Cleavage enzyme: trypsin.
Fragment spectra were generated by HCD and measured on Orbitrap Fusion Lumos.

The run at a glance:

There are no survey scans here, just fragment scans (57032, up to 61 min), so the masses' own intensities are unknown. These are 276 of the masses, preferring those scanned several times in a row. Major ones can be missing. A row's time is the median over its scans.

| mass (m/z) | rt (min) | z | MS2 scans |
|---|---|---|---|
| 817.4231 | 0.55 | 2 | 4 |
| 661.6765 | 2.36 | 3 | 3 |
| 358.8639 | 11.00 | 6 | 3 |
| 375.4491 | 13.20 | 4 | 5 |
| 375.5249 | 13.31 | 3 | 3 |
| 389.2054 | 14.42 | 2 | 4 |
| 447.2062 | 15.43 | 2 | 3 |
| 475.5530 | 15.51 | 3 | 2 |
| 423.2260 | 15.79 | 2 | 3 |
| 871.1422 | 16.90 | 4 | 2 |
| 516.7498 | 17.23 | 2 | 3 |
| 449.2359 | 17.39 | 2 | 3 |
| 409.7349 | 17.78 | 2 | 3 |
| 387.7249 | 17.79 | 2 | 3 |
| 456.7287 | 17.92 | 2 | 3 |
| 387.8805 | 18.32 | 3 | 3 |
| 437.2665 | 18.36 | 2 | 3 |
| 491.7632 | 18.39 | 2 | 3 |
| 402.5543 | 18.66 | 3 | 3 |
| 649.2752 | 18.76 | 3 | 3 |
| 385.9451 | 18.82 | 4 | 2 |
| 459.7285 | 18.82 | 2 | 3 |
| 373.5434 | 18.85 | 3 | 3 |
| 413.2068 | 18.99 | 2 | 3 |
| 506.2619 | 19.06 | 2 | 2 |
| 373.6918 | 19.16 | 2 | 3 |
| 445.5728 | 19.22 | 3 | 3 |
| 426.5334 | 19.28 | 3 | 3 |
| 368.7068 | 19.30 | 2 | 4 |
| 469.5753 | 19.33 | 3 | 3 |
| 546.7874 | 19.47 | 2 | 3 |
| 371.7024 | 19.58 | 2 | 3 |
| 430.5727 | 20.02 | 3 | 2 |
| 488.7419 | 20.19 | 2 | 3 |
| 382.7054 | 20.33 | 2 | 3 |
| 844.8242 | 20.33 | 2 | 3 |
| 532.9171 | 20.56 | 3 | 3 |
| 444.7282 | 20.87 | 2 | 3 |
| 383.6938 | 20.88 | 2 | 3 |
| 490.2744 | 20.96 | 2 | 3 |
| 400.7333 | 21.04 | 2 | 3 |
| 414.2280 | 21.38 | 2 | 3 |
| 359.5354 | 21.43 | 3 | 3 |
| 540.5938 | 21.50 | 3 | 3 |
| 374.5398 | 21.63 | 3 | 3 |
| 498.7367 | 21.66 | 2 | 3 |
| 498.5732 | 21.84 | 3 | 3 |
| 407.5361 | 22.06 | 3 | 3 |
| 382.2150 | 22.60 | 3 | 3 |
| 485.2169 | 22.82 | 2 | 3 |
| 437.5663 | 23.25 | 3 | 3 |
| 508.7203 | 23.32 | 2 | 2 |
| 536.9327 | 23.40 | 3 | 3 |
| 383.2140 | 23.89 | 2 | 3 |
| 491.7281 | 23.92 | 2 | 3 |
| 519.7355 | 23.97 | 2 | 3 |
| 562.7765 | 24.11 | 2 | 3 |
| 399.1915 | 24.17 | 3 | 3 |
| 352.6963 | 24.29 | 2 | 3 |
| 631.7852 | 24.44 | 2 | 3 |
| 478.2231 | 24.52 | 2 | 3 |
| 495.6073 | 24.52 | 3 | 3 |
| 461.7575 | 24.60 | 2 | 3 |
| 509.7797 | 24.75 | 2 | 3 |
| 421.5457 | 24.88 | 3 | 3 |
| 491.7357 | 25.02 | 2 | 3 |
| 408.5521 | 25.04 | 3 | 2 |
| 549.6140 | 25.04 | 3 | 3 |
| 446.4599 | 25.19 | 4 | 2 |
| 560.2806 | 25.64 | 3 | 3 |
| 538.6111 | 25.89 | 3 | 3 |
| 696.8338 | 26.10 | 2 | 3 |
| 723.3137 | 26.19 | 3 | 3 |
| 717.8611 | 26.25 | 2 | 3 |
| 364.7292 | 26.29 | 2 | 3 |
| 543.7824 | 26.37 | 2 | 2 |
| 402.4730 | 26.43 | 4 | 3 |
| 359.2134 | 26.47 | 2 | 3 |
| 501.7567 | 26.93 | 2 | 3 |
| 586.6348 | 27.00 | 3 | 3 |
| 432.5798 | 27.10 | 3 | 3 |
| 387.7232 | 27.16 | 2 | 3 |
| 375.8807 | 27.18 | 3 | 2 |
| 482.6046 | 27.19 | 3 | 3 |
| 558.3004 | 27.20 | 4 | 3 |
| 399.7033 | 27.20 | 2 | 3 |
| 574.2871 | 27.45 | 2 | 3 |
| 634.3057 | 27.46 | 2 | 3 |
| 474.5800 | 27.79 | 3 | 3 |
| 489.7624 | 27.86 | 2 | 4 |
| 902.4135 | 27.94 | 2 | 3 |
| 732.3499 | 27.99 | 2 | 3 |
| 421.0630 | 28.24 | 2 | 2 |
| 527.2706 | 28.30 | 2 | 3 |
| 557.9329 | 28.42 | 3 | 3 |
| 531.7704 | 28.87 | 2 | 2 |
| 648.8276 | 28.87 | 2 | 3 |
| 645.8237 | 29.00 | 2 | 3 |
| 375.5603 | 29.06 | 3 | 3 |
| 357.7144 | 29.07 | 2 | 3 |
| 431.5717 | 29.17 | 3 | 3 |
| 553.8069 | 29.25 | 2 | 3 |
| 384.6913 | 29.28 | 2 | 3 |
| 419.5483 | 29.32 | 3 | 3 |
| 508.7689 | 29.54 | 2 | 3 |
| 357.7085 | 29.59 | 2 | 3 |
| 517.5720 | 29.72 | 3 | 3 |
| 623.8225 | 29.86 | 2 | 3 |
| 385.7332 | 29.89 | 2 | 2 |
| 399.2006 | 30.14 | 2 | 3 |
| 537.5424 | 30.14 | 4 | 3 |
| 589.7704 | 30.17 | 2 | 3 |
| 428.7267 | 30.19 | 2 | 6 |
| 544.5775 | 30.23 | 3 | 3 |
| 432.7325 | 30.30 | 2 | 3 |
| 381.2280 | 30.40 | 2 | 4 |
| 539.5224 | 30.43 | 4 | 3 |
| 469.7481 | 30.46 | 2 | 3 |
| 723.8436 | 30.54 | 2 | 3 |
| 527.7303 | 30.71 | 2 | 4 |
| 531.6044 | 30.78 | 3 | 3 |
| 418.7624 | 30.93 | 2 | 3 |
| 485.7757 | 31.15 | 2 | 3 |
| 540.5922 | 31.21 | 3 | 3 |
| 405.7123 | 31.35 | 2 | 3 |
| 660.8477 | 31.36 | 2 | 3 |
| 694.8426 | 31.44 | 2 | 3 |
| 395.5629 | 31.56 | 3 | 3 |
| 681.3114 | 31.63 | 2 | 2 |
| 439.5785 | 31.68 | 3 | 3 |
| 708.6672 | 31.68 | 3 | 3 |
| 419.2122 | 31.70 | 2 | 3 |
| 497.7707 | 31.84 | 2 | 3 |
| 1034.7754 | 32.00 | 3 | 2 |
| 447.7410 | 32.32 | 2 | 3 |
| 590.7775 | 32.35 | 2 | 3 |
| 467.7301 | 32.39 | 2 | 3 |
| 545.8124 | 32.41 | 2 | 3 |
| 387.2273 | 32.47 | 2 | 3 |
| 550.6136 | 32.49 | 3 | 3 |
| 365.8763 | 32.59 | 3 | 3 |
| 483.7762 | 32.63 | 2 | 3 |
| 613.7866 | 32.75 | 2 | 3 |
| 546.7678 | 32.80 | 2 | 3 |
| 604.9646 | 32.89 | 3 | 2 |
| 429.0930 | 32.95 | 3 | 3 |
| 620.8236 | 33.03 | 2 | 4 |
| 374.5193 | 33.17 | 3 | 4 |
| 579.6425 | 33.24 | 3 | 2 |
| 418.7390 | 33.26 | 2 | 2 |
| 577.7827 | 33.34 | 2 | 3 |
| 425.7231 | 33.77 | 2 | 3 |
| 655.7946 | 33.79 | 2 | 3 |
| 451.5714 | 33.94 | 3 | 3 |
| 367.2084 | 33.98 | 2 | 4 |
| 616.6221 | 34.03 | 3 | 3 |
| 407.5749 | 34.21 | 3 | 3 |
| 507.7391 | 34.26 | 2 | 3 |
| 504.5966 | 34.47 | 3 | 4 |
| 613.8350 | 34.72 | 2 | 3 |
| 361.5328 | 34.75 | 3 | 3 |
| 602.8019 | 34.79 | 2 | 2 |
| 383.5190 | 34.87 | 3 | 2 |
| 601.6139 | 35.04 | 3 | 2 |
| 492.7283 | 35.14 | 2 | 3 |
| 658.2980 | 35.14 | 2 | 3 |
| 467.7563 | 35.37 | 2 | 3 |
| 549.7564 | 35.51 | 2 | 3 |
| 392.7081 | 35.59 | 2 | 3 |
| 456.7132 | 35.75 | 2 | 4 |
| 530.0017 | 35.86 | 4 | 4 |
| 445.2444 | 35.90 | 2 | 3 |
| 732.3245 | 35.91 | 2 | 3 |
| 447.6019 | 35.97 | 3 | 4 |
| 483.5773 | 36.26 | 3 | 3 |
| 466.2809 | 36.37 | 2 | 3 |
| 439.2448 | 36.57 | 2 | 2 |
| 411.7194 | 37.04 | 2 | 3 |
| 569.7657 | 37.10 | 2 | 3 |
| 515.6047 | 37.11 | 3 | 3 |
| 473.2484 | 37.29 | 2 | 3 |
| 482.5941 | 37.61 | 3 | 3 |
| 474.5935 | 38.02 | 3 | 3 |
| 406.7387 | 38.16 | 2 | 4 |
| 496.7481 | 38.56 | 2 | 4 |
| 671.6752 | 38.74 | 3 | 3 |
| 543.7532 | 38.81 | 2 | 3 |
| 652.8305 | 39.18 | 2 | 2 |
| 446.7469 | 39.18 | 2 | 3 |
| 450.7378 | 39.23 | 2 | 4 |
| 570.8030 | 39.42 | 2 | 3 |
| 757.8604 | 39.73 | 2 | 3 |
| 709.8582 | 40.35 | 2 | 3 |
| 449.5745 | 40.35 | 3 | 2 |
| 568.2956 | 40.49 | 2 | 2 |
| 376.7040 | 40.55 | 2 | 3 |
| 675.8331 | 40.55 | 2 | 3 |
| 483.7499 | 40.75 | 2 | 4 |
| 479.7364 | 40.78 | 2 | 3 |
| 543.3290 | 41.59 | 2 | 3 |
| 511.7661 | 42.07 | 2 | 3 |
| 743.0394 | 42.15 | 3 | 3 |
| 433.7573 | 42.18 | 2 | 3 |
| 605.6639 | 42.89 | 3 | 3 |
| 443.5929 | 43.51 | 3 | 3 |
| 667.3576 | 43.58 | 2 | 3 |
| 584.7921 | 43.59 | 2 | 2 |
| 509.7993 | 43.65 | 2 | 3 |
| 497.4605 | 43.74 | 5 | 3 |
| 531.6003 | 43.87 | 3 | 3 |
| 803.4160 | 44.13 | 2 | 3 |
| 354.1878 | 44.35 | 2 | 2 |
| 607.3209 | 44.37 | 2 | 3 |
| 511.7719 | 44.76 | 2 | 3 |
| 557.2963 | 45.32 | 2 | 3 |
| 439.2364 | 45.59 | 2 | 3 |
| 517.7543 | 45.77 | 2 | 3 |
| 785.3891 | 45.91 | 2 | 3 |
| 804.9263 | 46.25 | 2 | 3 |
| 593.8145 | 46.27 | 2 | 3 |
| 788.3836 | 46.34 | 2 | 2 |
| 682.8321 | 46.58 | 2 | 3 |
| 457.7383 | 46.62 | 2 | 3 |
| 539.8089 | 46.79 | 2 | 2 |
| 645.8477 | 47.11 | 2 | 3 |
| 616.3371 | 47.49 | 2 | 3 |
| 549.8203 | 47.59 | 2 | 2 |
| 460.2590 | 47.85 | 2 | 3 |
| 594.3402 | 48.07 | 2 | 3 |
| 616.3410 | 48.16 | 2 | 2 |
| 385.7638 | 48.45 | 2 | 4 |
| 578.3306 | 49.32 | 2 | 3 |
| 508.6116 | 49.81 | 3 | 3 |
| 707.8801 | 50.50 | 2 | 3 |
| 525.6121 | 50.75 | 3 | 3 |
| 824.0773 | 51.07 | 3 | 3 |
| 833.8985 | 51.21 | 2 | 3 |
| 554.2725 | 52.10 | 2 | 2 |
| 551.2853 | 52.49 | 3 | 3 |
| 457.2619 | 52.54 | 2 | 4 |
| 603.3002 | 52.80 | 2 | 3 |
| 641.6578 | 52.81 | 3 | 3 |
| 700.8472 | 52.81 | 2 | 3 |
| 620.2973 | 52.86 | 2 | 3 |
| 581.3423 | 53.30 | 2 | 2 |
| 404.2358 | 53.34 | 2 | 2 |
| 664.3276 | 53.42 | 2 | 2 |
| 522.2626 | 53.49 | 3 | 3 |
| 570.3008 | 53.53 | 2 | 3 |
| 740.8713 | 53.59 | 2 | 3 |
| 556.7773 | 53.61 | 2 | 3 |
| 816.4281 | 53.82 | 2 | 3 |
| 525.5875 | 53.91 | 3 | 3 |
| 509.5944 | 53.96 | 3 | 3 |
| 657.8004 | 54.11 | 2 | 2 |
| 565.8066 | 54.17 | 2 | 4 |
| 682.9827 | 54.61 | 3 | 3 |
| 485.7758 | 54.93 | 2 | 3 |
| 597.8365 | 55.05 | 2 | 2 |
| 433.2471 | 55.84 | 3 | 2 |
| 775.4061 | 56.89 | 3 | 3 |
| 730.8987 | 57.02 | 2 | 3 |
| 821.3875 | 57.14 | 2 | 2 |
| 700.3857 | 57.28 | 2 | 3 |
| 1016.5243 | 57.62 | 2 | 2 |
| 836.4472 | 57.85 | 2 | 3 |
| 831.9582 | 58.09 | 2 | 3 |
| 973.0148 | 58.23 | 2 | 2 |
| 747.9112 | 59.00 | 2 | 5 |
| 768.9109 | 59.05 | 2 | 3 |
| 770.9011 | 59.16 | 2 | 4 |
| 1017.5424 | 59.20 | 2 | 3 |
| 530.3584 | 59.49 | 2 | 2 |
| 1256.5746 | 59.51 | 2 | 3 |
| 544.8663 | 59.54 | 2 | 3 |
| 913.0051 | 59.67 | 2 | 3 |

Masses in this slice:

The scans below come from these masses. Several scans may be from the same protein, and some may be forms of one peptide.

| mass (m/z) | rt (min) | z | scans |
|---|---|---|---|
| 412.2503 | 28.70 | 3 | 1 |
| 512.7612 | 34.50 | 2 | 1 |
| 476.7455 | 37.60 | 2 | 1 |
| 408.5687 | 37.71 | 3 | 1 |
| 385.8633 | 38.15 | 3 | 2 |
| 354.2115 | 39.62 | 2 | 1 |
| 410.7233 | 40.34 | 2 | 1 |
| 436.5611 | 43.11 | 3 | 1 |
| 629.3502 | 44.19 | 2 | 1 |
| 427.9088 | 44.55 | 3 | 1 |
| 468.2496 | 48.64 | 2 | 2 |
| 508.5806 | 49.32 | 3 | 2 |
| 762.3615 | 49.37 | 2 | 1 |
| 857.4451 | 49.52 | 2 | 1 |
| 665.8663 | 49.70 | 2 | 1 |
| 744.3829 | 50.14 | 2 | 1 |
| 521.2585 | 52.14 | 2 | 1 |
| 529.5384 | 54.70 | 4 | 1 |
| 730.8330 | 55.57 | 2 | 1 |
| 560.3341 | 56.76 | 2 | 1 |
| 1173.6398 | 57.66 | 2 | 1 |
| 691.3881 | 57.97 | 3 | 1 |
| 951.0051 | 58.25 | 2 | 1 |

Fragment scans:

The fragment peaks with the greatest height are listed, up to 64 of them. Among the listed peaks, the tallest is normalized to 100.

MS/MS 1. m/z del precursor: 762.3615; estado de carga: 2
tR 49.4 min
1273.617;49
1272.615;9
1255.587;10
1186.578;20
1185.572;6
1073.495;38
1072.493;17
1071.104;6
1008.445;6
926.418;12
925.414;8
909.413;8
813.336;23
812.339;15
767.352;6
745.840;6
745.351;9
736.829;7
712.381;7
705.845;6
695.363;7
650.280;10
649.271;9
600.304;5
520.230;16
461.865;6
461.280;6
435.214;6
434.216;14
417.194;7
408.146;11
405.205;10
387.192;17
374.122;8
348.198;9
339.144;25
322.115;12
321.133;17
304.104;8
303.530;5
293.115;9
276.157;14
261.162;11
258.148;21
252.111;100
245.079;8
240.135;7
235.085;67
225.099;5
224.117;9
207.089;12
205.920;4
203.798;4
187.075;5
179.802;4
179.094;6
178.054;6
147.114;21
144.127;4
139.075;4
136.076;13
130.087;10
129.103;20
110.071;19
First choice: NHSIFLYEDEEK (prob. 99%)
Interpreted peaks:
1273.617;49 none
1272.615;9 y_10
1255.587;10 y_10-NH3
1186.578;20 none
1185.572;6 y_9
1073.495;38 none
1072.493;17 y_8
1071.104;6 none
1008.445;6 none
926.418;12 none
925.414;8 y_7
909.413;8 none
813.336;23 none
812.339;15 y_6
767.352;6 none
745.840;6 none
745.351;9 none
736.829;7 none
712.381;7 b_6
705.845;6 none
695.363;7 b_6-NH3
650.280;10 none
649.271;9 y_5
600.304;5 none
520.230;16 y_4
461.865;6 none
461.280;6 int(SIFL)
435.214;6 none
434.216;14 b_4-H2O
417.194;7 none
408.146;11 int(YED)
405.205;10 y_3
387.192;17 y_3-H2O
374.122;8 int(EDE)
348.198;9 none
339.144;25 b_3
322.115;12 b_3-NH3
321.133;17 b_3-H2O
304.104;8 none
303.530;5 none
293.115;9 int(YE)
276.157;14 y_2
261.162;11 int(IF)
258.148;21 y_2-H2O
252.111;100 b_2
245.079;8 int(ED)
240.135;7 none
235.085;67 b_2-NH3
225.099;5 int(HS)
224.117;9 a_2
207.089;12 int(HS-H2O)
205.920;4 none
203.798;4 none
187.075;5 none
179.802;4 none
179.094;6 none
178.054;6 none
147.114;21 y_1
144.127;4 none
139.075;4 none
136.076;13 immonium Y
130.087;10 y_1-NH3
129.103;20 y_1-H2O
110.071;19 immonium H

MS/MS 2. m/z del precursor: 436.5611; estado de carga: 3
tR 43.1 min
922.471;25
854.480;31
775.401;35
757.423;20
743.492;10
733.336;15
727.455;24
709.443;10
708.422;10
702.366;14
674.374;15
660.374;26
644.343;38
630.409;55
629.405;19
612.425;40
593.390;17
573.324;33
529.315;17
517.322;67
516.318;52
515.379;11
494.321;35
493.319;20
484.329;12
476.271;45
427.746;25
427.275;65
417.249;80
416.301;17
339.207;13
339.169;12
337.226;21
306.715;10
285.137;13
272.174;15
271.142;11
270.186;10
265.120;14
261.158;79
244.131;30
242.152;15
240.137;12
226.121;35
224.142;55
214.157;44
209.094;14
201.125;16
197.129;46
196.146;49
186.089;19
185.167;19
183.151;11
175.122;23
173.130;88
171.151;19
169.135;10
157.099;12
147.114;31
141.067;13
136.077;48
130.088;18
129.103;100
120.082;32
First choice: SIANFDEEVRK (prob. 90%)
Interpreted peaks:
922.471;25 y_7
854.480;31 none
775.401;35 y_6
757.423;20 none
743.492;10 none
733.336;15 none
727.455;24 none
709.443;10 none
708.422;10 none
702.366;14 none
674.374;15 none
660.374;26 y_5
644.343;38 none
630.409;55 none
629.405;19 none
612.425;40 none
593.390;17 none
573.324;33 none
529.315;17 none
517.322;67 none
516.318;52 none
515.379;11 none
494.321;35 none
493.319;20 none
484.329;12 none
476.271;45 none
427.746;25 none
427.275;65 none
417.249;80 none
416.301;17 none
339.207;13 none
339.169;12 none
337.226;21 none
306.715;10 none
285.137;13 none
272.174;15 none
271.142;11 none
270.186;10 none
265.120;14 none
261.158;79 none
244.131;30 none
242.152;15 none
240.137;12 none
226.121;35 none
224.142;55 none
214.157;44 none
209.094;14 none
201.125;16 b_2
197.129;46 none
196.146;49 none
186.089;19 none
185.167;19 none
183.151;11 none
175.122;23 none
173.130;88 a_2
171.151;19 none
169.135;10 none
157.099;12 none
147.114;31 y_1
141.067;13 none
136.077;48 none
130.088;18 y_1-NH3
129.103;100 y_1-H2O
120.082;32 immonium F

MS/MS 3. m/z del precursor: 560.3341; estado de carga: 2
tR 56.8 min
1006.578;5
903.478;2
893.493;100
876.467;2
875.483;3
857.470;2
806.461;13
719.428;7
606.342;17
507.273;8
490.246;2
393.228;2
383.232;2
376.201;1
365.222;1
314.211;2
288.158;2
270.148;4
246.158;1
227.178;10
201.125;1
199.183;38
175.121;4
First choice: LISSLVNFAR (prob. 99%)
Interpreted peaks:
1006.578;5 y_9
903.478;2 none
893.493;100 y_8
876.467;2 y_8-NH3
875.483;3 y_8-H2O
857.470;2 none
806.461;13 y_7
719.428;7 y_6
606.342;17 y_5
507.273;8 y_4
490.246;2 y_4-NH3
393.228;2 y_3
383.232;2 b_4-H2O
376.201;1 y_3-NH3
365.222;1 none
314.211;2 b_3
288.158;2 int(ISS)
270.148;4 int(ISS-H2O)
246.158;1 y_2
227.178;10 b_2
201.125;1 int(IS)
199.183;38 a_2
175.121;4 y_1

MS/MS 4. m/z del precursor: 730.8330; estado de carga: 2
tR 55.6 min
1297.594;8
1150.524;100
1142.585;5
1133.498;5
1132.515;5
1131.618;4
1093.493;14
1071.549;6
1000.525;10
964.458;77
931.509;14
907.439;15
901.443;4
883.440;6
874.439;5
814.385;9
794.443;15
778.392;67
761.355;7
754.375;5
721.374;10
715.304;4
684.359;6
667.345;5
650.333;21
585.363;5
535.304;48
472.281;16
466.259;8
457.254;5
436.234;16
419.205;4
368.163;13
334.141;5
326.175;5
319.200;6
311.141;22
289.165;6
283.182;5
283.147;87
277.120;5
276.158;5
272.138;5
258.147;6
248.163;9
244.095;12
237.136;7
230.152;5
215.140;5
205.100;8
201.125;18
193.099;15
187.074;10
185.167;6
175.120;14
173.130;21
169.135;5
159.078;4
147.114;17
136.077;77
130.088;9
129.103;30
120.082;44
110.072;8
First choice: YFGEGEGADVFNR (prob. 99%)
Interpreted peaks:
1297.594;8 y_12
1150.524;100 y_11
1142.585;5 none
1133.498;5 y_11-NH3
1132.515;5 y_11-H2O
1131.618;4 none
1093.493;14 y_10
1071.549;6 none
1000.525;10 none
964.458;77 y_9
931.509;14 none
907.439;15 y_8
901.443;4 none
883.440;6 none
874.439;5 none
814.385;9 none
794.443;15 none
778.392;67 y_7
761.355;7 none
754.375;5 none
721.374;10 y_6
715.304;4 none
684.359;6 none
667.345;5 none
650.333;21 y_5
585.363;5 none
535.304;48 y_4
472.281;16 none
466.259;8 none
457.254;5 none
436.234;16 y_3
419.205;4 y_3-NH3
368.163;13 b_3
334.141;5 int(FGE)
326.175;5 none
319.200;6 none
311.141;22 b_2
289.165;6 y_2
283.182;5 none
283.147;87 a_2
277.120;5 none
276.158;5 none
272.138;5 y_2-NH3
258.147;6 none
248.163;9 none
244.095;12 int(GEG)
237.136;7 none
230.152;5 none
215.140;5 none
205.100;8 int(FG)
201.125;18 none
193.099;15 none
187.074;10 int(GE)
185.167;6 none
175.120;14 y_1
173.130;21 none
169.135;5 none
159.078;4 int(GE-CO)
147.114;17 none
136.077;77 immonium Y
130.088;9 none
129.103;30 none
120.082;44 immonium F
110.072;8 none

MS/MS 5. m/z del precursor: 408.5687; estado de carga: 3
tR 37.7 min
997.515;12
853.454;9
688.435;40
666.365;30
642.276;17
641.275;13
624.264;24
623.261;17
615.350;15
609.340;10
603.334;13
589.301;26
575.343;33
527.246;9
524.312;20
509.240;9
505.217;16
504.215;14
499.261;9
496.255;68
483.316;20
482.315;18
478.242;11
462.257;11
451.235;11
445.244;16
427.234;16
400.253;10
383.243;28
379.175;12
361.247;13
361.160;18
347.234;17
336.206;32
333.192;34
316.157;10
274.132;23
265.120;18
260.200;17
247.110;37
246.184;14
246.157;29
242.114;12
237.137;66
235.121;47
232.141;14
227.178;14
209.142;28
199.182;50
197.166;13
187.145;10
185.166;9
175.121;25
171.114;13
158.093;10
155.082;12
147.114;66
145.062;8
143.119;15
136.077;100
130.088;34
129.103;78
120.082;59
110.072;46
First choice: KAASSLGLYTGR (prob. 98%)
Interpreted peaks:
997.515;12 none
853.454;9 none
688.435;40 none
666.365;30 y_6
642.276;17 none
641.275;13 none
624.264;24 none
623.261;17 none
615.350;15 b_7
609.340;10 y_5
603.334;13 none
589.301;26 none
575.343;33 none
527.246;9 none
524.312;20 none
509.240;9 none
505.217;16 none
504.215;14 none
499.261;9 none
496.255;68 y_4
483.316;20 none
482.315;18 none
478.242;11 y_4-H2O
462.257;11 none
451.235;11 none
445.244;16 b_5
427.234;16 b_5-H2O
400.253;10 none
383.243;28 none
379.175;12 none
361.247;13 none
361.160;18 none
347.234;17 none
336.206;32 none
333.192;34 y_3
316.157;10 none
274.132;23 none
265.120;18 none
260.200;17 none
247.110;37 none
246.184;14 none
246.157;29 none
242.114;12 none
237.137;66 none
235.121;47 none
232.141;14 y_2
227.178;14 none
209.142;28 none
199.182;50 none
197.166;13 none
187.145;10 none
185.166;9 none
175.121;25 y_1
171.114;13 none
158.093;10 y_1-NH3
155.082;12 none
147.114;66 none
145.062;8 none
143.119;15 none
136.077;100 immonium Y
130.088;34 none
129.103;78 none
120.082;59 none
110.072;46 none

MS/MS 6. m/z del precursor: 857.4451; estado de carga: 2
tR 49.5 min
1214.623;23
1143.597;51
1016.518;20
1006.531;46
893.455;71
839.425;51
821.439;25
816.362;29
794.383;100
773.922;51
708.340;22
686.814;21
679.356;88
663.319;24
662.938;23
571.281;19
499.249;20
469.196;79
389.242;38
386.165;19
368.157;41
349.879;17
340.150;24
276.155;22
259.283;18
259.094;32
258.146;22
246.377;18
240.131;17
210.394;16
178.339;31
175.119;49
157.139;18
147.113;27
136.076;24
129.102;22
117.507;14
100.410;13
First choice: TGLNNAHLVN(+0.98)GGNIYR (prob. 90%)
Interpreted peaks:
1214.623;23 y_11
1143.597;51 y_10
1016.518;20 none
1006.531;46 y_9
893.455;71 y_8
839.425;51 none
821.439;25 b_8
816.362;29 none
794.383;100 y_7
773.922;51 none
708.340;22 b_7
686.814;21 none
679.356;88 y_6
663.319;24 none
662.938;23 none
571.281;19 b_6
499.249;20 none
469.196;79 none
389.242;38 none
386.165;19 none
368.157;41 none
349.879;17 none
340.150;24 none
276.155;22 none
259.283;18 none
259.094;32 none
258.146;22 none
246.377;18 none
240.131;17 none
210.394;16 none
178.339;31 none
175.119;49 y_1
157.139;18 none
147.113;27 none
136.076;24 immonium Y
129.102;22 none
117.507;14 none
100.410;13 none

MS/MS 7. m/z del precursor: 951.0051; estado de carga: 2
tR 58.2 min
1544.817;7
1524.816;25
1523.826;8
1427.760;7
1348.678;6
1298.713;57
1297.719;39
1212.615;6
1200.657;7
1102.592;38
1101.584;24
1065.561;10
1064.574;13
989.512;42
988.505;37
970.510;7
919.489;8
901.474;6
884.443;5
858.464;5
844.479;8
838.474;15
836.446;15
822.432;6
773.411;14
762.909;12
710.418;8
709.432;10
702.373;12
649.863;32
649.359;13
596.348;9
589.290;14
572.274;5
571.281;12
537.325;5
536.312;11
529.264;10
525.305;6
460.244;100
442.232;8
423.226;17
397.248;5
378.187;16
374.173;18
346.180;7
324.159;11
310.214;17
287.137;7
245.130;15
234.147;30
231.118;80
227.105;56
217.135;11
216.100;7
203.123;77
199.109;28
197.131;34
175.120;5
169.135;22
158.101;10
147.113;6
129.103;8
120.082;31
First choice: MVFPEPVISQALEPESK (prob. 90%)
Interpreted peaks:
1544.817;7 none
1524.816;25 none
1523.826;8 none
1427.760;7 none
1348.678;6 none
1298.713;57 y_12 iso1
1297.719;39 y_12
1212.615;6 none
1200.657;7 y_11
1102.592;38 none
1101.584;24 y_10
1065.561;10 none
1064.574;13 none
989.512;42 y_9 iso1
988.505;37 y_9
970.510;7 none
919.489;8 none
901.474;6 y_8
884.443;5 y_8-NH3
858.464;5 none
844.479;8 none
838.474;15 none
836.446;15 none
822.432;6 none
773.411;14 y_7
762.909;12 none
710.418;8 none
709.432;10 none
702.373;12 y_6
649.863;32 none
649.359;13 y_12++
596.348;9 int(PVISQA)
589.290;14 y_5
572.274;5 none
571.281;12 y_5-H2O
537.325;5 none
536.312;11 int(PEPVI)
529.264;10 none
525.305;6 int(PVISQ)
460.244;100 y_4
442.232;8 y_4-H2O
423.226;17 int(PEPV)
397.248;5 int(PVIS)
378.187;16 b_3
374.173;18 int(FPE)
346.180;7 none
324.159;11 int(PEP)
310.214;17 int(PVI)
287.137;7 int(SQA)
245.130;15 int(FP)
234.147;30 y_2
231.118;80 b_2
227.105;56 int(PE)
217.135;11 int(FP-CO)
216.100;7 int(SQ)
203.123;77 a_2
199.109;28 int(PE-CO)
197.131;34 int(PV)
175.120;5 none
169.135;22 int(PV-CO)
158.101;10 none
147.113;6 y_1
129.103;8 y_1-H2O
120.082;31 immonium F

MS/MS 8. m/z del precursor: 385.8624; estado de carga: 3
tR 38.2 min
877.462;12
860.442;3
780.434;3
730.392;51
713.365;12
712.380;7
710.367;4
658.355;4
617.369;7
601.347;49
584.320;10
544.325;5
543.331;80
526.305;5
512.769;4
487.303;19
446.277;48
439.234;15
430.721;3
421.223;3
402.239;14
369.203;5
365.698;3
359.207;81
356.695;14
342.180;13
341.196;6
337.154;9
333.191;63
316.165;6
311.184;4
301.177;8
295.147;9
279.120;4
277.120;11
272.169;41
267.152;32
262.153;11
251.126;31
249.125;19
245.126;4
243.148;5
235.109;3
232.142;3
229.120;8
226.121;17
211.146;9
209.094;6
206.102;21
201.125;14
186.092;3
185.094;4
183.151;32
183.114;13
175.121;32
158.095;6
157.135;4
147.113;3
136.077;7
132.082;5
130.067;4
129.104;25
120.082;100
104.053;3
First choice: MFFENKPSR (prob. 99%)
Interpreted peaks:
877.462;12 y_7
860.442;3 y_7-NH3
780.434;3 none
730.392;51 y_6
713.365;12 y_6-NH3
712.380;7 y_6-H2O
710.367;4 none
658.355;4 none
617.369;7 none
601.347;49 y_5
584.320;10 y_5-NH3
544.325;5 none
543.331;80 none
526.305;5 none
512.769;4 y_8++
487.303;19 y_4
446.277;48 none
439.234;15 y_7++
430.721;3 y_7-NH3++
421.223;3 none
402.239;14 none
369.203;5 none
365.698;3 y_6++
359.207;81 y_3
356.695;14 y_6-H2O++
342.180;13 y_3-NH3
341.196;6 y_3-H2O
337.154;9 none
333.191;63 none
316.165;6 none
311.184;4 none
301.177;8 y_5++
295.147;9 int(FF)
279.120;4 b_2
277.120;11 int(FE)
272.169;41 none
267.152;32 int(FF-CO)
262.153;11 y_2
251.126;31 a_2
249.125;19 int(FE-CO)
245.126;4 y_2-NH3
243.148;5 int(NK)
235.109;3 none
232.142;3 none
229.120;8 none
226.121;17 none
211.146;9 none
209.094;6 none
206.102;21 none
201.125;14 none
186.092;3 none
185.094;4 int(PS)
183.151;32 none
183.114;13 none
175.121;32 y_1
158.095;6 y_1-NH3
157.135;4 none
147.113;3 none
136.077;7 none
132.082;5 none
130.067;4 none
129.104;25 none
120.082;100 immonium F
104.053;3 immonium M

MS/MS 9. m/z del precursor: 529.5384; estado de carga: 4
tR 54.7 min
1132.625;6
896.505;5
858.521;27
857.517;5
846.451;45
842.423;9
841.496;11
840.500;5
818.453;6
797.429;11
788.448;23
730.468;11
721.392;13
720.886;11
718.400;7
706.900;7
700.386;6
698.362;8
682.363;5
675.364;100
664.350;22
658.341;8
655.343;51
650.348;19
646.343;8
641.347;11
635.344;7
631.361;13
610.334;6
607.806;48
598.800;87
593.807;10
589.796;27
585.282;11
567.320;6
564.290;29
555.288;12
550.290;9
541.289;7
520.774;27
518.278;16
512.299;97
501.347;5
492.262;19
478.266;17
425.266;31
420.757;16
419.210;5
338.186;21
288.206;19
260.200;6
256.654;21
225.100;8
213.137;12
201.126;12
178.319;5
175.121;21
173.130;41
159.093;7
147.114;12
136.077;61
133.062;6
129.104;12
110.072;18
First choice: DRFVLSAGHGSSLLYSHLR (prob. 99%)
Interpreted peaks:
1132.625;6 y_10
896.505;5 none
858.521;27 none
857.517;5 none
846.451;45 b_8
842.423;9 none
841.496;11 none
840.500;5 none
818.453;6 none
797.429;11 none
788.448;23 y_6
730.468;11 none
721.392;13 b_14++ iso1
720.886;11 b_14++
718.400;7 b_6
706.900;7 none
700.386;6 b_6-H2O
698.362;8 none
682.363;5 none
675.364;100 y_5
664.350;22 b_13++
658.341;8 y_5-NH3
655.343;51 b_13-H2O++
650.348;19 none
646.343;8 none
641.347;11 none
635.344;7 y_11++
631.361;13 b_5
610.334;6 none
607.806;48 b_12++
598.800;87 b_12-H2O++
593.807;10 none
589.796;27 none
585.282;11 none
567.320;6 none
564.290;29 b_11++
555.288;12 b_11-H2O++
550.290;9 none
541.289;7 none
520.774;27 b_10++
518.278;16 b_4
512.299;97 y_4
501.347;5 none
492.262;19 b_9++
478.266;17 none
425.266;31 y_3
420.757;16 none
419.210;5 b_3
338.186;21 y_5++
288.206;19 y_2
260.200;6 none
256.654;21 y_4++
225.100;8 int(SH)
213.137;12 y_3++
201.126;12 int(LS)
178.319;5 none
175.121;21 y_1
173.130;41 int(LS-CO)
159.093;7 none
147.114;12 none
136.077;61 immonium Y
133.062;6 none
129.104;12 none
110.072;18 immonium H

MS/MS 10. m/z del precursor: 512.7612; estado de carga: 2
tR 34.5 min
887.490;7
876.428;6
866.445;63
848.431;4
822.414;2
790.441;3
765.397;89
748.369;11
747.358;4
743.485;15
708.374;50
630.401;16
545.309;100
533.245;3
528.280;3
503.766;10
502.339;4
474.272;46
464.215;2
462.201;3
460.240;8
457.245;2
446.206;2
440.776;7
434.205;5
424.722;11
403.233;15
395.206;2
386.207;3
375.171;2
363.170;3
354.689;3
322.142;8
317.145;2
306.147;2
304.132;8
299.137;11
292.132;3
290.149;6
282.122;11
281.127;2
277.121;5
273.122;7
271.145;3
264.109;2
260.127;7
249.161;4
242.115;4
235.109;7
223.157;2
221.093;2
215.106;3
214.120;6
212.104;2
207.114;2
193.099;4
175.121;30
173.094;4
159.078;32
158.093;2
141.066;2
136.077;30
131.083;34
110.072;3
First choice: SATGYAAIDR (prob. 99%)
Interpreted peaks:
887.490;7 none
876.428;6 none
866.445;63 y_8
848.431;4 y_8-H2O
822.414;2 none
790.441;3 none
765.397;89 y_7
748.369;11 y_7-NH3
747.358;4 none
743.485;15 none
708.374;50 y_6
630.401;16 none
545.309;100 y_5
533.245;3 b_6-H2O
528.280;3 y_5-NH3
503.766;10 none
502.339;4 none
474.272;46 y_4
464.215;2 none
462.201;3 b_5-H2O
460.240;8 y_9-H2O++
457.245;2 y_4-NH3
446.206;2 none
440.776;7 none
434.205;5 none
424.722;11 y_8-H2O++
403.233;15 y_3
395.206;2 none
386.207;3 y_3-NH3
375.171;2 none
363.170;3 int(GYAA)
354.689;3 y_6++
322.142;8 int(TGY)
317.145;2 b_4
306.147;2 int(YAA)
304.132;8 int(TGY-H2O)
299.137;11 b_4-H2O
292.132;3 int(GYA)
290.149;6 y_2
282.122;11 none
281.127;2 none
277.121;5 none
273.122;7 y_2-NH3
271.145;3 none
264.109;2 none
260.127;7 b_3
249.161;4 none
242.115;4 b_3-H2O
235.109;7 int(YA)
223.157;2 none
221.093;2 int(GY)
215.106;3 none
214.120;6 none
212.104;2 none
207.114;2 int(YA-CO)
193.099;4 int(GY-CO)
175.121;30 y_1
173.094;4 int(AT)
159.078;32 b_2
158.093;2 y_1-NH3
141.066;2 b_2-H2O
136.077;30 immonium Y
131.083;34 a_2
110.072;3 none

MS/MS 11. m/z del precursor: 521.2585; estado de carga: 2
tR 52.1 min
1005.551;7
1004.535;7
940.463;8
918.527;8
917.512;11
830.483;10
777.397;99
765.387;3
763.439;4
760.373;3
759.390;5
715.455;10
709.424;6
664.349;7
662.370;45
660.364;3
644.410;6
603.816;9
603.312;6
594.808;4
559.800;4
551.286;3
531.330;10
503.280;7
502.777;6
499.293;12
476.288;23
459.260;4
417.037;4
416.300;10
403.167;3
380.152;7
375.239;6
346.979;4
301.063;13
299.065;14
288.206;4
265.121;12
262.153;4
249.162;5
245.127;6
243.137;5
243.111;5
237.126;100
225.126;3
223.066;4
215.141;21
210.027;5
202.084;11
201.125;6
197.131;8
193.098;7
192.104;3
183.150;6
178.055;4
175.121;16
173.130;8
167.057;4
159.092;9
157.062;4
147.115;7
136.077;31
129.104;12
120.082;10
First choice: TYDWTISR (prob. 99%)
Interpreted peaks:
1005.551;7 none
1004.535;7 none
940.463;8 y_7
918.527;8 none
917.512;11 none
830.483;10 none
777.397;99 y_6
765.387;3 none
763.439;4 none
760.373;3 y_6-NH3
759.390;5 y_6-H2O
715.455;10 none
709.424;6 none
664.349;7 none
662.370;45 y_5
660.364;3 none
644.410;6 none
603.816;9 none
603.312;6 none
594.808;4 none
559.800;4 none
551.286;3 none
531.330;10 none
503.280;7 none
502.777;6 none
499.293;12 none
476.288;23 y_4
459.260;4 y_4-NH3
417.037;4 none
416.300;10 none
403.167;3 int(DWT)
380.152;7 b_3
375.239;6 y_3
346.979;4 none
301.063;13 none
299.065;14 none
288.206;4 none
265.121;12 b_2
262.153;4 y_2
249.162;5 none
245.127;6 y_2-NH3
243.137;5 none
243.111;5 none
237.126;100 a_2
225.126;3 none
223.066;4 none
215.141;21 int(TI)
210.027;5 none
202.084;11 none
201.125;6 int(IS)
197.131;8 int(TI-H2O)
193.098;7 none
192.104;3 none
183.150;6 none
178.055;4 none
175.121;16 y_1
173.130;8 int(IS-CO)
167.057;4 none
159.092;9 immonium W
157.062;4 none
147.115;7 none
136.077;31 immonium Y
129.104;12 none
120.082;10 none

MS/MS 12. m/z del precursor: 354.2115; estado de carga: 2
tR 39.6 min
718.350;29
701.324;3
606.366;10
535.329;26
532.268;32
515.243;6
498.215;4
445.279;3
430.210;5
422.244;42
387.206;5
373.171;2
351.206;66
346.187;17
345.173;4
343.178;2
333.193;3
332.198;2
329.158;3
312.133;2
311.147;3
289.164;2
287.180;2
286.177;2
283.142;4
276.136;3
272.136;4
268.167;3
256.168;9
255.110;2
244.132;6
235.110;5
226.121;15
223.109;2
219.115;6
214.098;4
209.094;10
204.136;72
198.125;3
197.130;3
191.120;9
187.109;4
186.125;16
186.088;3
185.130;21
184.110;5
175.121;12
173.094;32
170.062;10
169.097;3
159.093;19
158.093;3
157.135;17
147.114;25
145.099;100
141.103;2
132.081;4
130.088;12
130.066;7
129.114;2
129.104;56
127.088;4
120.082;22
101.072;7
First choice: TALAFGK (prob. 99%)
Interpreted peaks:
718.350;29 none
701.324;3 none
606.366;10 y_6
535.329;26 y_5
532.268;32 none
515.243;6 none
498.215;4 none
445.279;3 none
430.210;5 none
422.244;42 y_4
387.206;5 none
373.171;2 none
351.206;66 y_3
346.187;17 none
345.173;4 none
343.178;2 none
333.193;3 y_3-H2O
332.198;2 int(LAF)
329.158;3 none
312.133;2 none
311.147;3 none
289.164;2 none
287.180;2 none
286.177;2 b_3
283.142;4 none
276.136;3 int(AFG)
272.136;4 none
268.167;3 y_5++
256.168;9 int(ALA)
255.110;2 none
244.132;6 none
235.110;5 none
226.121;15 none
223.109;2 none
219.115;6 int(AF)
214.098;4 none
209.094;10 none
204.136;72 y_2
198.125;3 none
197.130;3 none
191.120;9 int(AF-CO)
187.109;4 y_2-NH3
186.125;16 y_2-H2O
186.088;3 none
185.130;21 int(AL)
184.110;5 none
175.121;12 none
173.094;32 b_2
170.062;10 none
169.097;3 none
159.093;19 none
158.093;3 none
157.135;17 int(AL-CO)
147.114;25 y_1
145.099;100 a_2
141.103;2 none
132.081;4 none
130.088;12 y_1-NH3
130.066;7 none
129.114;2 none
129.104;56 y_1-H2O
127.088;4 none
120.082;22 immonium F
101.072;7 none

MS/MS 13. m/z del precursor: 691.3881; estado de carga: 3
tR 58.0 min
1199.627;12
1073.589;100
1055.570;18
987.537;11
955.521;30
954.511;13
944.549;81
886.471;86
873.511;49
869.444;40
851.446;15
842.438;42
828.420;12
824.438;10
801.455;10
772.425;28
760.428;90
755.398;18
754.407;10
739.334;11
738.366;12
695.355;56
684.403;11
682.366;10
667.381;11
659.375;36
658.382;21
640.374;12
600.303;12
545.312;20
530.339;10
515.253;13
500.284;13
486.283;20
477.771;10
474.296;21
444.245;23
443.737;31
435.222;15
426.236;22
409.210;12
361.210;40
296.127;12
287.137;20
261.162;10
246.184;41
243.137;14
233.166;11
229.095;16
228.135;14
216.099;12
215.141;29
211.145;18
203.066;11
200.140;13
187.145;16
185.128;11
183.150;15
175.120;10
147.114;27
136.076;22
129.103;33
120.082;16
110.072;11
First choice: SDKLTLNNIEALTNAIDVK (prob. 99%)
Interpreted peaks:
1199.627;12 b_11
1073.589;100 y_10
1055.570;18 y_10-H2O
987.537;11 none
955.521;30 none
954.511;13 b_18-H2O++
944.549;81 y_9
886.471;86 b_8
873.511;49 y_8
869.444;40 b_8-NH3
851.446;15 none
842.438;42 none
828.420;12 none
824.438;10 none
801.455;10 none
772.425;28 b_7
760.428;90 y_7
755.398;18 b_7-NH3
754.407;10 b_7-H2O
739.334;11 none
738.366;12 none
695.355;56 none
684.403;11 none
682.366;10 none
667.381;11 none
659.375;36 y_6
658.382;21 b_6
640.374;12 b_6-H2O
600.303;12 none
545.312;20 none
530.339;10 none
515.253;13 none
500.284;13 b_9++
486.283;20 none
477.771;10 none
474.296;21 y_4
444.245;23 b_4
443.737;31 b_8++
435.222;15 b_8-NH3++
426.236;22 b_4-H2O
409.210;12 none
361.210;40 y_3
296.127;12 none
287.137;20 int(TNA)
261.162;10 none
246.184;41 y_2
243.137;14 int(IE)
233.166;11 none
229.095;16 int(NN)
228.135;14 int(LN)
216.099;12 int(TN)
215.141;29 int(LT)
211.145;18 none
203.066;11 b_2
200.140;13 int(LN-CO)
187.145;16 int(LT-CO)
185.128;11 int(AL)
183.150;15 none
175.120;10 none
147.114;27 y_1
136.076;22 none
129.103;33 y_1-H2O
120.082;16 none
110.072;11 none

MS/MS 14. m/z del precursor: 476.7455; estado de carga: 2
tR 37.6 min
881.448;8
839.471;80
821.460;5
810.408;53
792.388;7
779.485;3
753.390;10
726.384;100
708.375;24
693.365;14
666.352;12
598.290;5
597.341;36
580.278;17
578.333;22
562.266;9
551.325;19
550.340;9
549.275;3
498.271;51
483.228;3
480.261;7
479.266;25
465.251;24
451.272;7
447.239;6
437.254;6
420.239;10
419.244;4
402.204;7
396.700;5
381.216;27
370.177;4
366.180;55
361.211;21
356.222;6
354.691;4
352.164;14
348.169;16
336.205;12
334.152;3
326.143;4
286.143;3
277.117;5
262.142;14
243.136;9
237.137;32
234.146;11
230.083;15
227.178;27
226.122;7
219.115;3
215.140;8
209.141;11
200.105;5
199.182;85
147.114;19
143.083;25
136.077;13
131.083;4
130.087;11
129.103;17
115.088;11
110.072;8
First choice: AAGSDGIFSK (prob. 99%)
Interpreted peaks:
881.448;8 y_9
839.471;80 none
821.460;5 none
810.408;53 y_8
792.388;7 none
779.485;3 none
753.390;10 y_7
726.384;100 none
708.375;24 none
693.365;14 none
666.352;12 y_6
598.290;5 none
597.341;36 none
580.278;17 none
578.333;22 none
562.266;9 none
551.325;19 y_5
550.340;9 none
549.275;3 none
498.271;51 none
483.228;3 none
480.261;7 none
479.266;25 none
465.251;24 none
451.272;7 none
447.239;6 none
437.254;6 none
420.239;10 none
419.244;4 none
402.204;7 none
396.700;5 y_8-H2O++
381.216;27 y_3
370.177;4 none
366.180;55 none
361.211;21 none
356.222;6 none
354.691;4 none
352.164;14 none
348.169;16 none
336.205;12 none
334.152;3 none
326.143;4 none
286.143;3 int(DGI)
277.117;5 none
262.142;14 none
243.136;9 none
237.137;32 none
234.146;11 y_2
230.083;15 none
227.178;27 none
226.122;7 none
219.115;3 none
215.140;8 none
209.141;11 none
200.105;5 b_3
199.182;85 none
147.114;19 y_1
143.083;25 b_2
136.077;13 none
131.083;4 none
130.087;11 y_1-NH3
129.103;17 y_1-H2O
115.088;11 a_2
110.072;8 none
Probable co-eluting peptide: ILEVHVDK (2+, m/z 476.78): b_2 227.178, y_2 262.142, b_3 356.222, y_3 361.211, y_4 498.271, y_5 597.341, y_6 726.384, y_7 839.471

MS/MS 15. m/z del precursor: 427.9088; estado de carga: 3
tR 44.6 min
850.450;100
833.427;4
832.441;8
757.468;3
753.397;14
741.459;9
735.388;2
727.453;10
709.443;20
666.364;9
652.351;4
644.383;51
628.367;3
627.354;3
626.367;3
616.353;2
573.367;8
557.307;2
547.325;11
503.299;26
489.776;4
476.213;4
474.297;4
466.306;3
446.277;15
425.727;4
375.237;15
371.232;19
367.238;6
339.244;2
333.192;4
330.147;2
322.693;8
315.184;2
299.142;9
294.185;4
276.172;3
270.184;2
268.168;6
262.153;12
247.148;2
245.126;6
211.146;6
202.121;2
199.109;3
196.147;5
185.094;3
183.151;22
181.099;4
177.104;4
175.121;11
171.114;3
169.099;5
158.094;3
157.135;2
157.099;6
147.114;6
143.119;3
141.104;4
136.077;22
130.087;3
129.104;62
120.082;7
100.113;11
First choice: VGFKPSYGAISR (prob. 99%)
Interpreted peaks:
850.450;100 y_8
833.427;4 y_8-NH3
832.441;8 y_8-H2O
757.468;3 none
753.397;14 y_7
741.459;9 none
735.388;2 y_7-H2O
727.453;10 none
709.443;20 none
666.364;9 y_6
652.351;4 none
644.383;51 none
628.367;3 none
627.354;3 none
626.367;3 none
616.353;2 b_6
573.367;8 none
557.307;2 none
547.325;11 none
503.299;26 y_5
489.776;4 y_9++
476.213;4 none
474.297;4 none
466.306;3 none
446.277;15 y_4
425.727;4 y_8++
375.237;15 y_3
371.232;19 none
367.238;6 none
339.244;2 none
333.192;4 none
330.147;2 none
322.693;8 none
315.184;2 none
299.142;9 none
294.185;4 none
276.172;3 a_3
270.184;2 none
268.168;6 none
262.153;12 y_2
247.148;2 none
245.126;6 y_2-NH3
211.146;6 none
202.121;2 none
199.109;3 none
196.147;5 none
185.094;3 int(PS)
183.151;22 none
181.099;4 none
177.104;4 none
175.121;11 y_1
171.114;3 none
169.099;5 none
158.094;3 y_1-NH3
157.135;2 none
157.099;6 b_2
147.114;6 none
143.119;3 none
141.104;4 none
136.077;22 immonium Y
130.087;3 none
129.104;62 a_2
120.082;7 immonium F
100.113;11 none

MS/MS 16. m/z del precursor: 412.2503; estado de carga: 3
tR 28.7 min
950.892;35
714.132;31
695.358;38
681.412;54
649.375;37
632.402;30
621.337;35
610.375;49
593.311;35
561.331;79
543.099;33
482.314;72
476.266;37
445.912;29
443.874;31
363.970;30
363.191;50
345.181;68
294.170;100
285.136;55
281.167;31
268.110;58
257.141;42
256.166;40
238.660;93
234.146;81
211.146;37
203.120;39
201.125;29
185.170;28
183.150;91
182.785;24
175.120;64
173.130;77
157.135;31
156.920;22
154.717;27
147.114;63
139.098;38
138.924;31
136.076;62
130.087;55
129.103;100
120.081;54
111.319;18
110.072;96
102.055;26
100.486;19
First choice: RHPLGVVIESK (prob. 99%)
Interpreted peaks:
950.892;35 none
714.132;31 none
695.358;38 none
681.412;54 none
649.375;37 none
632.402;30 none
621.337;35 none
610.375;49 none
593.311;35 none
561.331;79 b_5
543.099;33 none
482.314;72 none
476.266;37 none
445.912;29 none
443.874;31 none
363.970;30 none
363.191;50 y_3
345.181;68 y_3-H2O
294.170;100 b_2
285.136;55 none
281.167;31 b_5++
268.110;58 none
257.141;42 none
256.166;40 int(GVV)
238.660;93 none
234.146;81 y_2
211.146;37 none
203.120;39 none
201.125;29 none
185.170;28 none
183.150;91 none
182.785;24 none
175.120;64 none
173.130;77 none
157.135;31 none
156.920;22 none
154.717;27 none
147.114;63 y_1
139.098;38 none
138.924;31 none
136.076;62 none
130.087;55 y_1-NH3
129.103;100 y_1-H2O
120.081;54 none
111.319;18 none
110.072;96 immonium H
102.055;26 immonium E
100.486;19 none

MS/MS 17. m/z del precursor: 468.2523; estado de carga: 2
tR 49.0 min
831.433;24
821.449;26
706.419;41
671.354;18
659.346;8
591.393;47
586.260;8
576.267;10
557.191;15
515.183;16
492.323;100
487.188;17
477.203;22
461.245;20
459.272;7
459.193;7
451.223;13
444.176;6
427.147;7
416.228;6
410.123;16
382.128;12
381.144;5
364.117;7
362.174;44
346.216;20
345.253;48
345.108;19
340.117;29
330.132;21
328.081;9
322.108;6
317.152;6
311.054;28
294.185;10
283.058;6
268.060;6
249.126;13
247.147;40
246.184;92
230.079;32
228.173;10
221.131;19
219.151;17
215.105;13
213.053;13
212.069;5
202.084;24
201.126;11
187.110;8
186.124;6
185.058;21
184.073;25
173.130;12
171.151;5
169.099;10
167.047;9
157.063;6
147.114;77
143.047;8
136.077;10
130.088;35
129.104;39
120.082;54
First choice: NDDVFVVK (prob. 90%)
Interpreted peaks:
831.433;24 none
821.449;26 y_7
706.419;41 y_6
671.354;18 none
659.346;8 none
591.393;47 y_5
586.260;8 none
576.267;10 none
557.191;15 none
515.183;16 none
492.323;100 y_4
487.188;17 none
477.203;22 int(DDVF)
461.245;20 int(DVFV)
459.272;7 none
459.193;7 none
451.223;13 none
444.176;6 b_4
427.147;7 b_4-NH3
416.228;6 none
410.123;16 none
382.128;12 none
381.144;5 none
364.117;7 none
362.174;44 int(DVF)
346.216;20 int(VFV)
345.253;48 y_3
345.108;19 b_3
340.117;29 none
330.132;21 int(DDV)
328.081;9 b_3-NH3
322.108;6 none
317.152;6 none
311.054;28 none
294.185;10 none
283.058;6 none
268.060;6 none
249.126;13 none
247.147;40 int(VF)
246.184;92 y_2
230.079;32 b_2
228.173;10 y_2-H2O
221.131;19 none
219.151;17 int(VF-CO)
215.105;13 int(DV)
213.053;13 b_2-NH3
212.069;5 b_2-H2O
202.084;24 a_2
201.126;11 none
187.110;8 int(DV-CO)
186.124;6 none
185.058;21 none
184.073;25 none
173.130;12 none
171.151;5 none
169.099;10 none
167.047;9 none
157.063;6 none
147.114;77 y_1
143.047;8 none
136.077;10 none
130.088;35 y_1-NH3
129.104;39 y_1-H2O
120.082;54 immonium F

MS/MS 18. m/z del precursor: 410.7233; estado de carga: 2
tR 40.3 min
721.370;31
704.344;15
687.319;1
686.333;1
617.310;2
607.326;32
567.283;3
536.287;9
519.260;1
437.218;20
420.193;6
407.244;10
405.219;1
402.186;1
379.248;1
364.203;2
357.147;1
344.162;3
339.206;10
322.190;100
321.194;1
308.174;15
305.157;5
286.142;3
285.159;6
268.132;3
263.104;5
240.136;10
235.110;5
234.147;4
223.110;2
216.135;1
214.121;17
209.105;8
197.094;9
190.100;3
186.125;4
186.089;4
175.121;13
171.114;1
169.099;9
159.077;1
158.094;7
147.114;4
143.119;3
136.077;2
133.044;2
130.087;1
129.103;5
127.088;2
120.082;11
First choice: VNAVDFR (prob. 99%)
Interpreted peaks:
721.370;31 y_6
704.344;15 y_6-NH3
687.319;1 none
686.333;1 none
617.310;2 none
607.326;32 y_5
567.283;3 none
536.287;9 y_4
519.260;1 y_4-NH3
437.218;20 y_3
420.193;6 y_3-NH3
407.244;10 none
405.219;1 none
402.186;1 none
379.248;1 none
364.203;2 none
357.147;1 none
344.162;3 none
339.206;10 none
322.190;100 y_2
321.194;1 none
308.174;15 none
305.157;5 none
286.142;3 int(AVD)
285.159;6 b_3
268.132;3 b_3-NH3
263.104;5 int(DF)
240.136;10 none
235.110;5 int(DF-CO)
234.147;4 none
223.110;2 none
216.135;1 none
214.121;17 b_2
209.105;8 none
197.094;9 b_2-NH3
190.100;3 none
186.125;4 a_2
186.089;4 int(NA)
175.121;13 y_1
171.114;1 int(AV)
169.099;9 none
159.077;1 none
158.094;7 y_1-NH3
147.114;4 none
143.119;3 int(AV-CO)
136.077;2 none
133.044;2 none
130.087;1 none
129.103;5 none
127.088;2 none
120.082;11 immonium F

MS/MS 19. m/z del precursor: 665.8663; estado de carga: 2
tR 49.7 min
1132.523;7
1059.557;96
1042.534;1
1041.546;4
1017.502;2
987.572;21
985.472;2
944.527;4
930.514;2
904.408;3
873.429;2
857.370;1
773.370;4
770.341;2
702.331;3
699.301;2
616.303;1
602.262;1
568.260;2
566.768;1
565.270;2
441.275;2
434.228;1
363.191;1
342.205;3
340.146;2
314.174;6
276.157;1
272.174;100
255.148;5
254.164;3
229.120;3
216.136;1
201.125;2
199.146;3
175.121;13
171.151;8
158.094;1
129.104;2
First choice: EVLVFAERDPR (prob. 99%)
Interpreted peaks:
1132.523;7 none
1059.557;96 b_9
1042.534;1 b_9-NH3
1041.546;4 b_9-H2O
1017.502;2 none
987.572;21 none
985.472;2 none
944.527;4 b_8
930.514;2 none
904.408;3 none
873.429;2 y_7-NH3
857.370;1 none
773.370;4 none
770.341;2 none
702.331;3 none
699.301;2 none
616.303;1 none
602.262;1 none
568.260;2 none
566.768;1 none
565.270;2 none
441.275;2 b_4
434.228;1 none
363.191;1 y_6-H2O++
342.205;3 b_3
340.146;2 none
314.174;6 none
276.157;1 none
272.174;100 y_2
255.148;5 y_2-NH3
254.164;3 y_2-H2O
229.120;3 b_2
216.136;1 none
201.125;2 a_2
199.146;3 none
175.121;13 y_1
171.151;8 none
158.094;1 y_1-NH3
129.104;2 none

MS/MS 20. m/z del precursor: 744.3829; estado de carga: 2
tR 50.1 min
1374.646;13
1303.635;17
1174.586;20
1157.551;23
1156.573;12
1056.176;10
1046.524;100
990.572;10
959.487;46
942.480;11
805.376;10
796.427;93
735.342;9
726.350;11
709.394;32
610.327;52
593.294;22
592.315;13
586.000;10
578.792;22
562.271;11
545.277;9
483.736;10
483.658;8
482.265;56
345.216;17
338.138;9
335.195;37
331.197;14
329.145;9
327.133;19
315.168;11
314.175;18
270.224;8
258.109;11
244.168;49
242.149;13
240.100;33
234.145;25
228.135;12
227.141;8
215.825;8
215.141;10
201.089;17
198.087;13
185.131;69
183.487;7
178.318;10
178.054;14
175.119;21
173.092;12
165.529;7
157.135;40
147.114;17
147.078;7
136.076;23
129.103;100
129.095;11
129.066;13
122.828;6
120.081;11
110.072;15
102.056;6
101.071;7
First choice: IAEQSYSVQFTSK (prob. 99%)
Interpreted peaks:
1374.646;13 y_12
1303.635;17 y_11
1174.586;20 y_10
1157.551;23 y_10-NH3
1156.573;12 y_10-H2O
1056.176;10 none
1046.524;100 y_9
990.572;10 none
959.487;46 y_8
942.480;11 y_8-NH3
805.376;10 none
796.427;93 y_7
735.342;9 none
726.350;11 none
709.394;32 y_6
610.327;52 y_5
593.294;22 y_5-NH3
592.315;13 y_5-H2O
586.000;10 none
578.792;22 y_10-H2O++
562.271;11 none
545.277;9 none
483.736;10 none
483.658;8 none
482.265;56 y_4
345.216;17 none
338.138;9 int(SYS)
335.195;37 y_3
331.197;14 none
329.145;9 none
327.133;19 none
315.168;11 int(SVQ)
314.175;18 b_3
270.224;8 none
258.109;11 int(EQ)
244.168;49 none
242.149;13 none
240.100;33 int(EQ-H2O)
234.145;25 y_2
228.135;12 int(VQ)
227.141;8 none
215.825;8 none
215.141;10 none
201.089;17 int(AE)
198.087;13 none
185.131;69 b_2
183.487;7 none
178.318;10 none
178.054;14 none
175.119;21 none
173.092;12 int(AE-CO)
165.529;7 none
157.135;40 a_2
147.114;17 y_1
147.078;7 none
136.076;23 immonium Y
129.103;100 y_1-H2O
129.095;11 none
129.066;13 none
122.828;6 none
120.081;11 immonium F
110.072;15 none
102.056;6 immonium E
101.071;7 immonium Q

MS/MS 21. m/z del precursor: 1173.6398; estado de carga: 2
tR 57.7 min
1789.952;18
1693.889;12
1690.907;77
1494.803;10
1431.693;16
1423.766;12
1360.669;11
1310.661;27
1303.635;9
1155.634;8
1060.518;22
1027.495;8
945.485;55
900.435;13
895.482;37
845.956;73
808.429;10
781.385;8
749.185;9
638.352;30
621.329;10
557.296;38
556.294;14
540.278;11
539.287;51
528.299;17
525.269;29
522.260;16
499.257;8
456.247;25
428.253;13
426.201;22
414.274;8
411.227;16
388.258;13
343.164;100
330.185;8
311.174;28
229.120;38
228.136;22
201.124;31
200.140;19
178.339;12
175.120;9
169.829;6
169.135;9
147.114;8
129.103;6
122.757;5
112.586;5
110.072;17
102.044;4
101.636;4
First choice: DLNITVPVALHLDHGSFEGALK (prob. 99%)
Interpreted peaks:
1789.952;18 none
1693.889;12 none
1690.907;77 y_16
1494.803;10 none
1431.693;16 none
1423.766;12 none
1360.669;11 none
1310.661;27 y_12
1303.635;9 none
1155.634;8 none
1060.518;22 y_10
1027.495;8 none
945.485;55 y_9
900.435;13 none
895.482;37 y_17++
845.956;73 y_16++
808.429;10 y_8
781.385;8 none
749.185;9 none
638.352;30 b_6-H2O
621.329;10 none
557.296;38 b_5
556.294;14 none
540.278;11 none
539.287;51 b_5-H2O
528.299;17 none
525.269;29 none
522.260;16 none
499.257;8 none
456.247;25 b_4
428.253;13 a_4
426.201;22 none
414.274;8 none
411.227;16 none
388.258;13 y_4
343.164;100 b_3
330.185;8 none
311.174;28 none
229.120;38 b_2
228.136;22 int(LN)
201.124;31 a_2
200.140;19 int(LN-CO)
178.339;12 none
175.120;9 none
169.829;6 none
169.135;9 none
147.114;8 y_1
129.103;6 y_1-H2O
122.757;5 none
112.586;5 none
110.072;17 immonium H
102.044;4 none
101.636;4 none

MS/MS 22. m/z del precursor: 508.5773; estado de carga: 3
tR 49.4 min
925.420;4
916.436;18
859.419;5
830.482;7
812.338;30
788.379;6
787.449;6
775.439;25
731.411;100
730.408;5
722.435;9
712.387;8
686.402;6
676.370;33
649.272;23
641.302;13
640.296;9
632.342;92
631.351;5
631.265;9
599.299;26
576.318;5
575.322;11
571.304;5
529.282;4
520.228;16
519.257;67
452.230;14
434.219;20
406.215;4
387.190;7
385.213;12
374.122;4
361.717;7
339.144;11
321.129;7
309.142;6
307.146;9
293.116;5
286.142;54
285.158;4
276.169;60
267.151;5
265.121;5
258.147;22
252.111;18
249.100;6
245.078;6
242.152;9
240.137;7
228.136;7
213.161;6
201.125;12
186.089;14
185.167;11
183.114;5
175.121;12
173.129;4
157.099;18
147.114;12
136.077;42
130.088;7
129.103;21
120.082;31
The same neutral mass as scan 1, in a different charge state and at about the same time. Shared peaks include that scan's b_2, b_3, b_6, y_1, y_4, y_5, y_6 and y_7.
First choice: NHSIFLYEDEEK (prob. 99%)
Interpreted peaks:
925.420;4 y_7
916.436;18 none
859.419;5 none
830.482;7 none
812.338;30 y_6
788.379;6 none
787.449;6 none
775.439;25 none
731.411;100 none
730.408;5 none
722.435;9 none
712.387;8 b_6
686.402;6 none
676.370;33 none
649.272;23 y_5
641.302;13 none
640.296;9 none
632.342;92 none
631.351;5 none
631.265;9 y_5-H2O
599.299;26 b_5
576.318;5 none
575.322;11 none
571.304;5 a_5
529.282;4 none
520.228;16 y_4
519.257;67 none
452.230;14 b_4
434.219;20 b_4-H2O
406.215;4 none
387.190;7 y_3-H2O
385.213;12 none
374.122;4 int(EDE)
361.717;7 none
339.144;11 b_3
321.129;7 b_3-H2O
309.142;6 none
307.146;9 none
293.116;5 none
286.142;54 none
285.158;4 none
276.169;60 none
267.151;5 none
265.121;5 none
258.147;22 y_2-H2O
252.111;18 b_2
249.100;6 none
245.078;6 none
242.152;9 none
240.137;7 none
228.136;7 none
213.161;6 none
201.125;12 none
186.089;14 none
185.167;11 none
183.114;5 none
175.121;12 none
173.129;4 none
157.099;18 none
147.114;12 y_1
136.077;42 immonium Y
130.088;7 y_1-NH3
129.103;21 y_1-H2O
120.082;31 immonium F

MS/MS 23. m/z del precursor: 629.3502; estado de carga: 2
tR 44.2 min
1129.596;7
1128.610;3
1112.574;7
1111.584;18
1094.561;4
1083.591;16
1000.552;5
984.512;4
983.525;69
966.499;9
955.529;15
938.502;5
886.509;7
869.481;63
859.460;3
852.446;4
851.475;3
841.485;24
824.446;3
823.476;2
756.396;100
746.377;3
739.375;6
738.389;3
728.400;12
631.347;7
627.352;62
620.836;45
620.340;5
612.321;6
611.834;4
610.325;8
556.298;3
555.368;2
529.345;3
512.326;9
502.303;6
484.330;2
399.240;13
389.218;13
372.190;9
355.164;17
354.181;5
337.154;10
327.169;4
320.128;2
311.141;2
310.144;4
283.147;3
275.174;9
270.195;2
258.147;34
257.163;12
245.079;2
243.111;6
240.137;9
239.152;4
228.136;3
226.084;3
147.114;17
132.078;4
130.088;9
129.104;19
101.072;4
First choice: RLEIDELNQK (prob. 99%)
Interpreted peaks:
1129.596;7 none
1128.610;3 none
1112.574;7 none
1111.584;18 b_9
1094.561;4 b_9-NH3
1083.591;16 a_9
1000.552;5 none
984.512;4 none
983.525;69 b_8
966.499;9 b_8-NH3
955.529;15 a_8
938.502;5 none
886.509;7 none
869.481;63 b_7
859.460;3 y_7
852.446;4 none
851.475;3 b_7-H2O
841.485;24 a_7
824.446;3 none
823.476;2 none
756.396;100 b_6
746.377;3 y_6
739.375;6 b_6-NH3
738.389;3 b_6-H2O
728.400;12 a_6
631.347;7 y_5
627.352;62 b_5
620.836;45 prec-NH3++
620.340;5 prec-H2O++
612.321;6 none
611.834;4 none
610.325;8 b_5-NH3
556.298;3 b_9++
555.368;2 none
529.345;3 none
512.326;9 b_4
502.303;6 y_4
484.330;2 a_4
399.240;13 b_3
389.218;13 y_3
372.190;9 y_3-NH3
355.164;17 none
354.181;5 none
337.154;10 none
327.169;4 none
320.128;2 none
311.141;2 none
310.144;4 none
283.147;3 none
275.174;9 y_2
270.195;2 b_2
258.147;34 y_2-NH3
257.163;12 y_2-H2O
245.079;2 int(DE)
243.111;6 int(NQ)
240.137;9 none
239.152;4 none
228.136;3 int(LN)
226.084;3 none
147.114;17 y_1
132.078;4 none
130.088;9 y_1-NH3
129.104;19 y_1-H2O
101.072;4 immonium Q

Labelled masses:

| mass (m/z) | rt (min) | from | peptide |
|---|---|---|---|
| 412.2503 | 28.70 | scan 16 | RHPLGVVIESK |
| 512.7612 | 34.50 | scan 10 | SATGYAAIDR |
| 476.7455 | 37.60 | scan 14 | AAGSDGIFSK |
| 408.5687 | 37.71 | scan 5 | KAASSLGLYTGR |
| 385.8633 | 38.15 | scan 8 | MFFENKPSR |
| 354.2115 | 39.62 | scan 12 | TALAFGK |
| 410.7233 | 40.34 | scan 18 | VNAVDFR |
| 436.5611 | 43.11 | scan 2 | SIANFDEEVRK |
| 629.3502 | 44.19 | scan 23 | RLEIDELNQK |
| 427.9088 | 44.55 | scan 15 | VGFKPSYGAISR |
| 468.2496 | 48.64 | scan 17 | NDDVFVVK |
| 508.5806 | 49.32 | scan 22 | NHSIFLYEDEEK |
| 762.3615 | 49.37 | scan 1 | NHSIFLYEDEEK |
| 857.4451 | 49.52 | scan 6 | TGLNNAHLVN(+0.98)GGNIYR |
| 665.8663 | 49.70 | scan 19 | EVLVFAERDPR |
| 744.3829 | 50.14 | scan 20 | IAEQSYSVQFTSK |
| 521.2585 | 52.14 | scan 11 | TYDWTISR |
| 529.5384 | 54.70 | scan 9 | DRFVLSAGHGSSLLYSHLR |
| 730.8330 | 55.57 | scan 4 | YFGEGEGADVFNR |
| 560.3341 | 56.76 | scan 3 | LISSLVNFAR |
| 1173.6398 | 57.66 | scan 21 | DLNITVPVALHLDHGSFEGALK |
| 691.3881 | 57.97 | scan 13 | SDKLTLNNIEALTNAIDVK |
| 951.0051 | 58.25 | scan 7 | MVFPEPVISQALEPESK |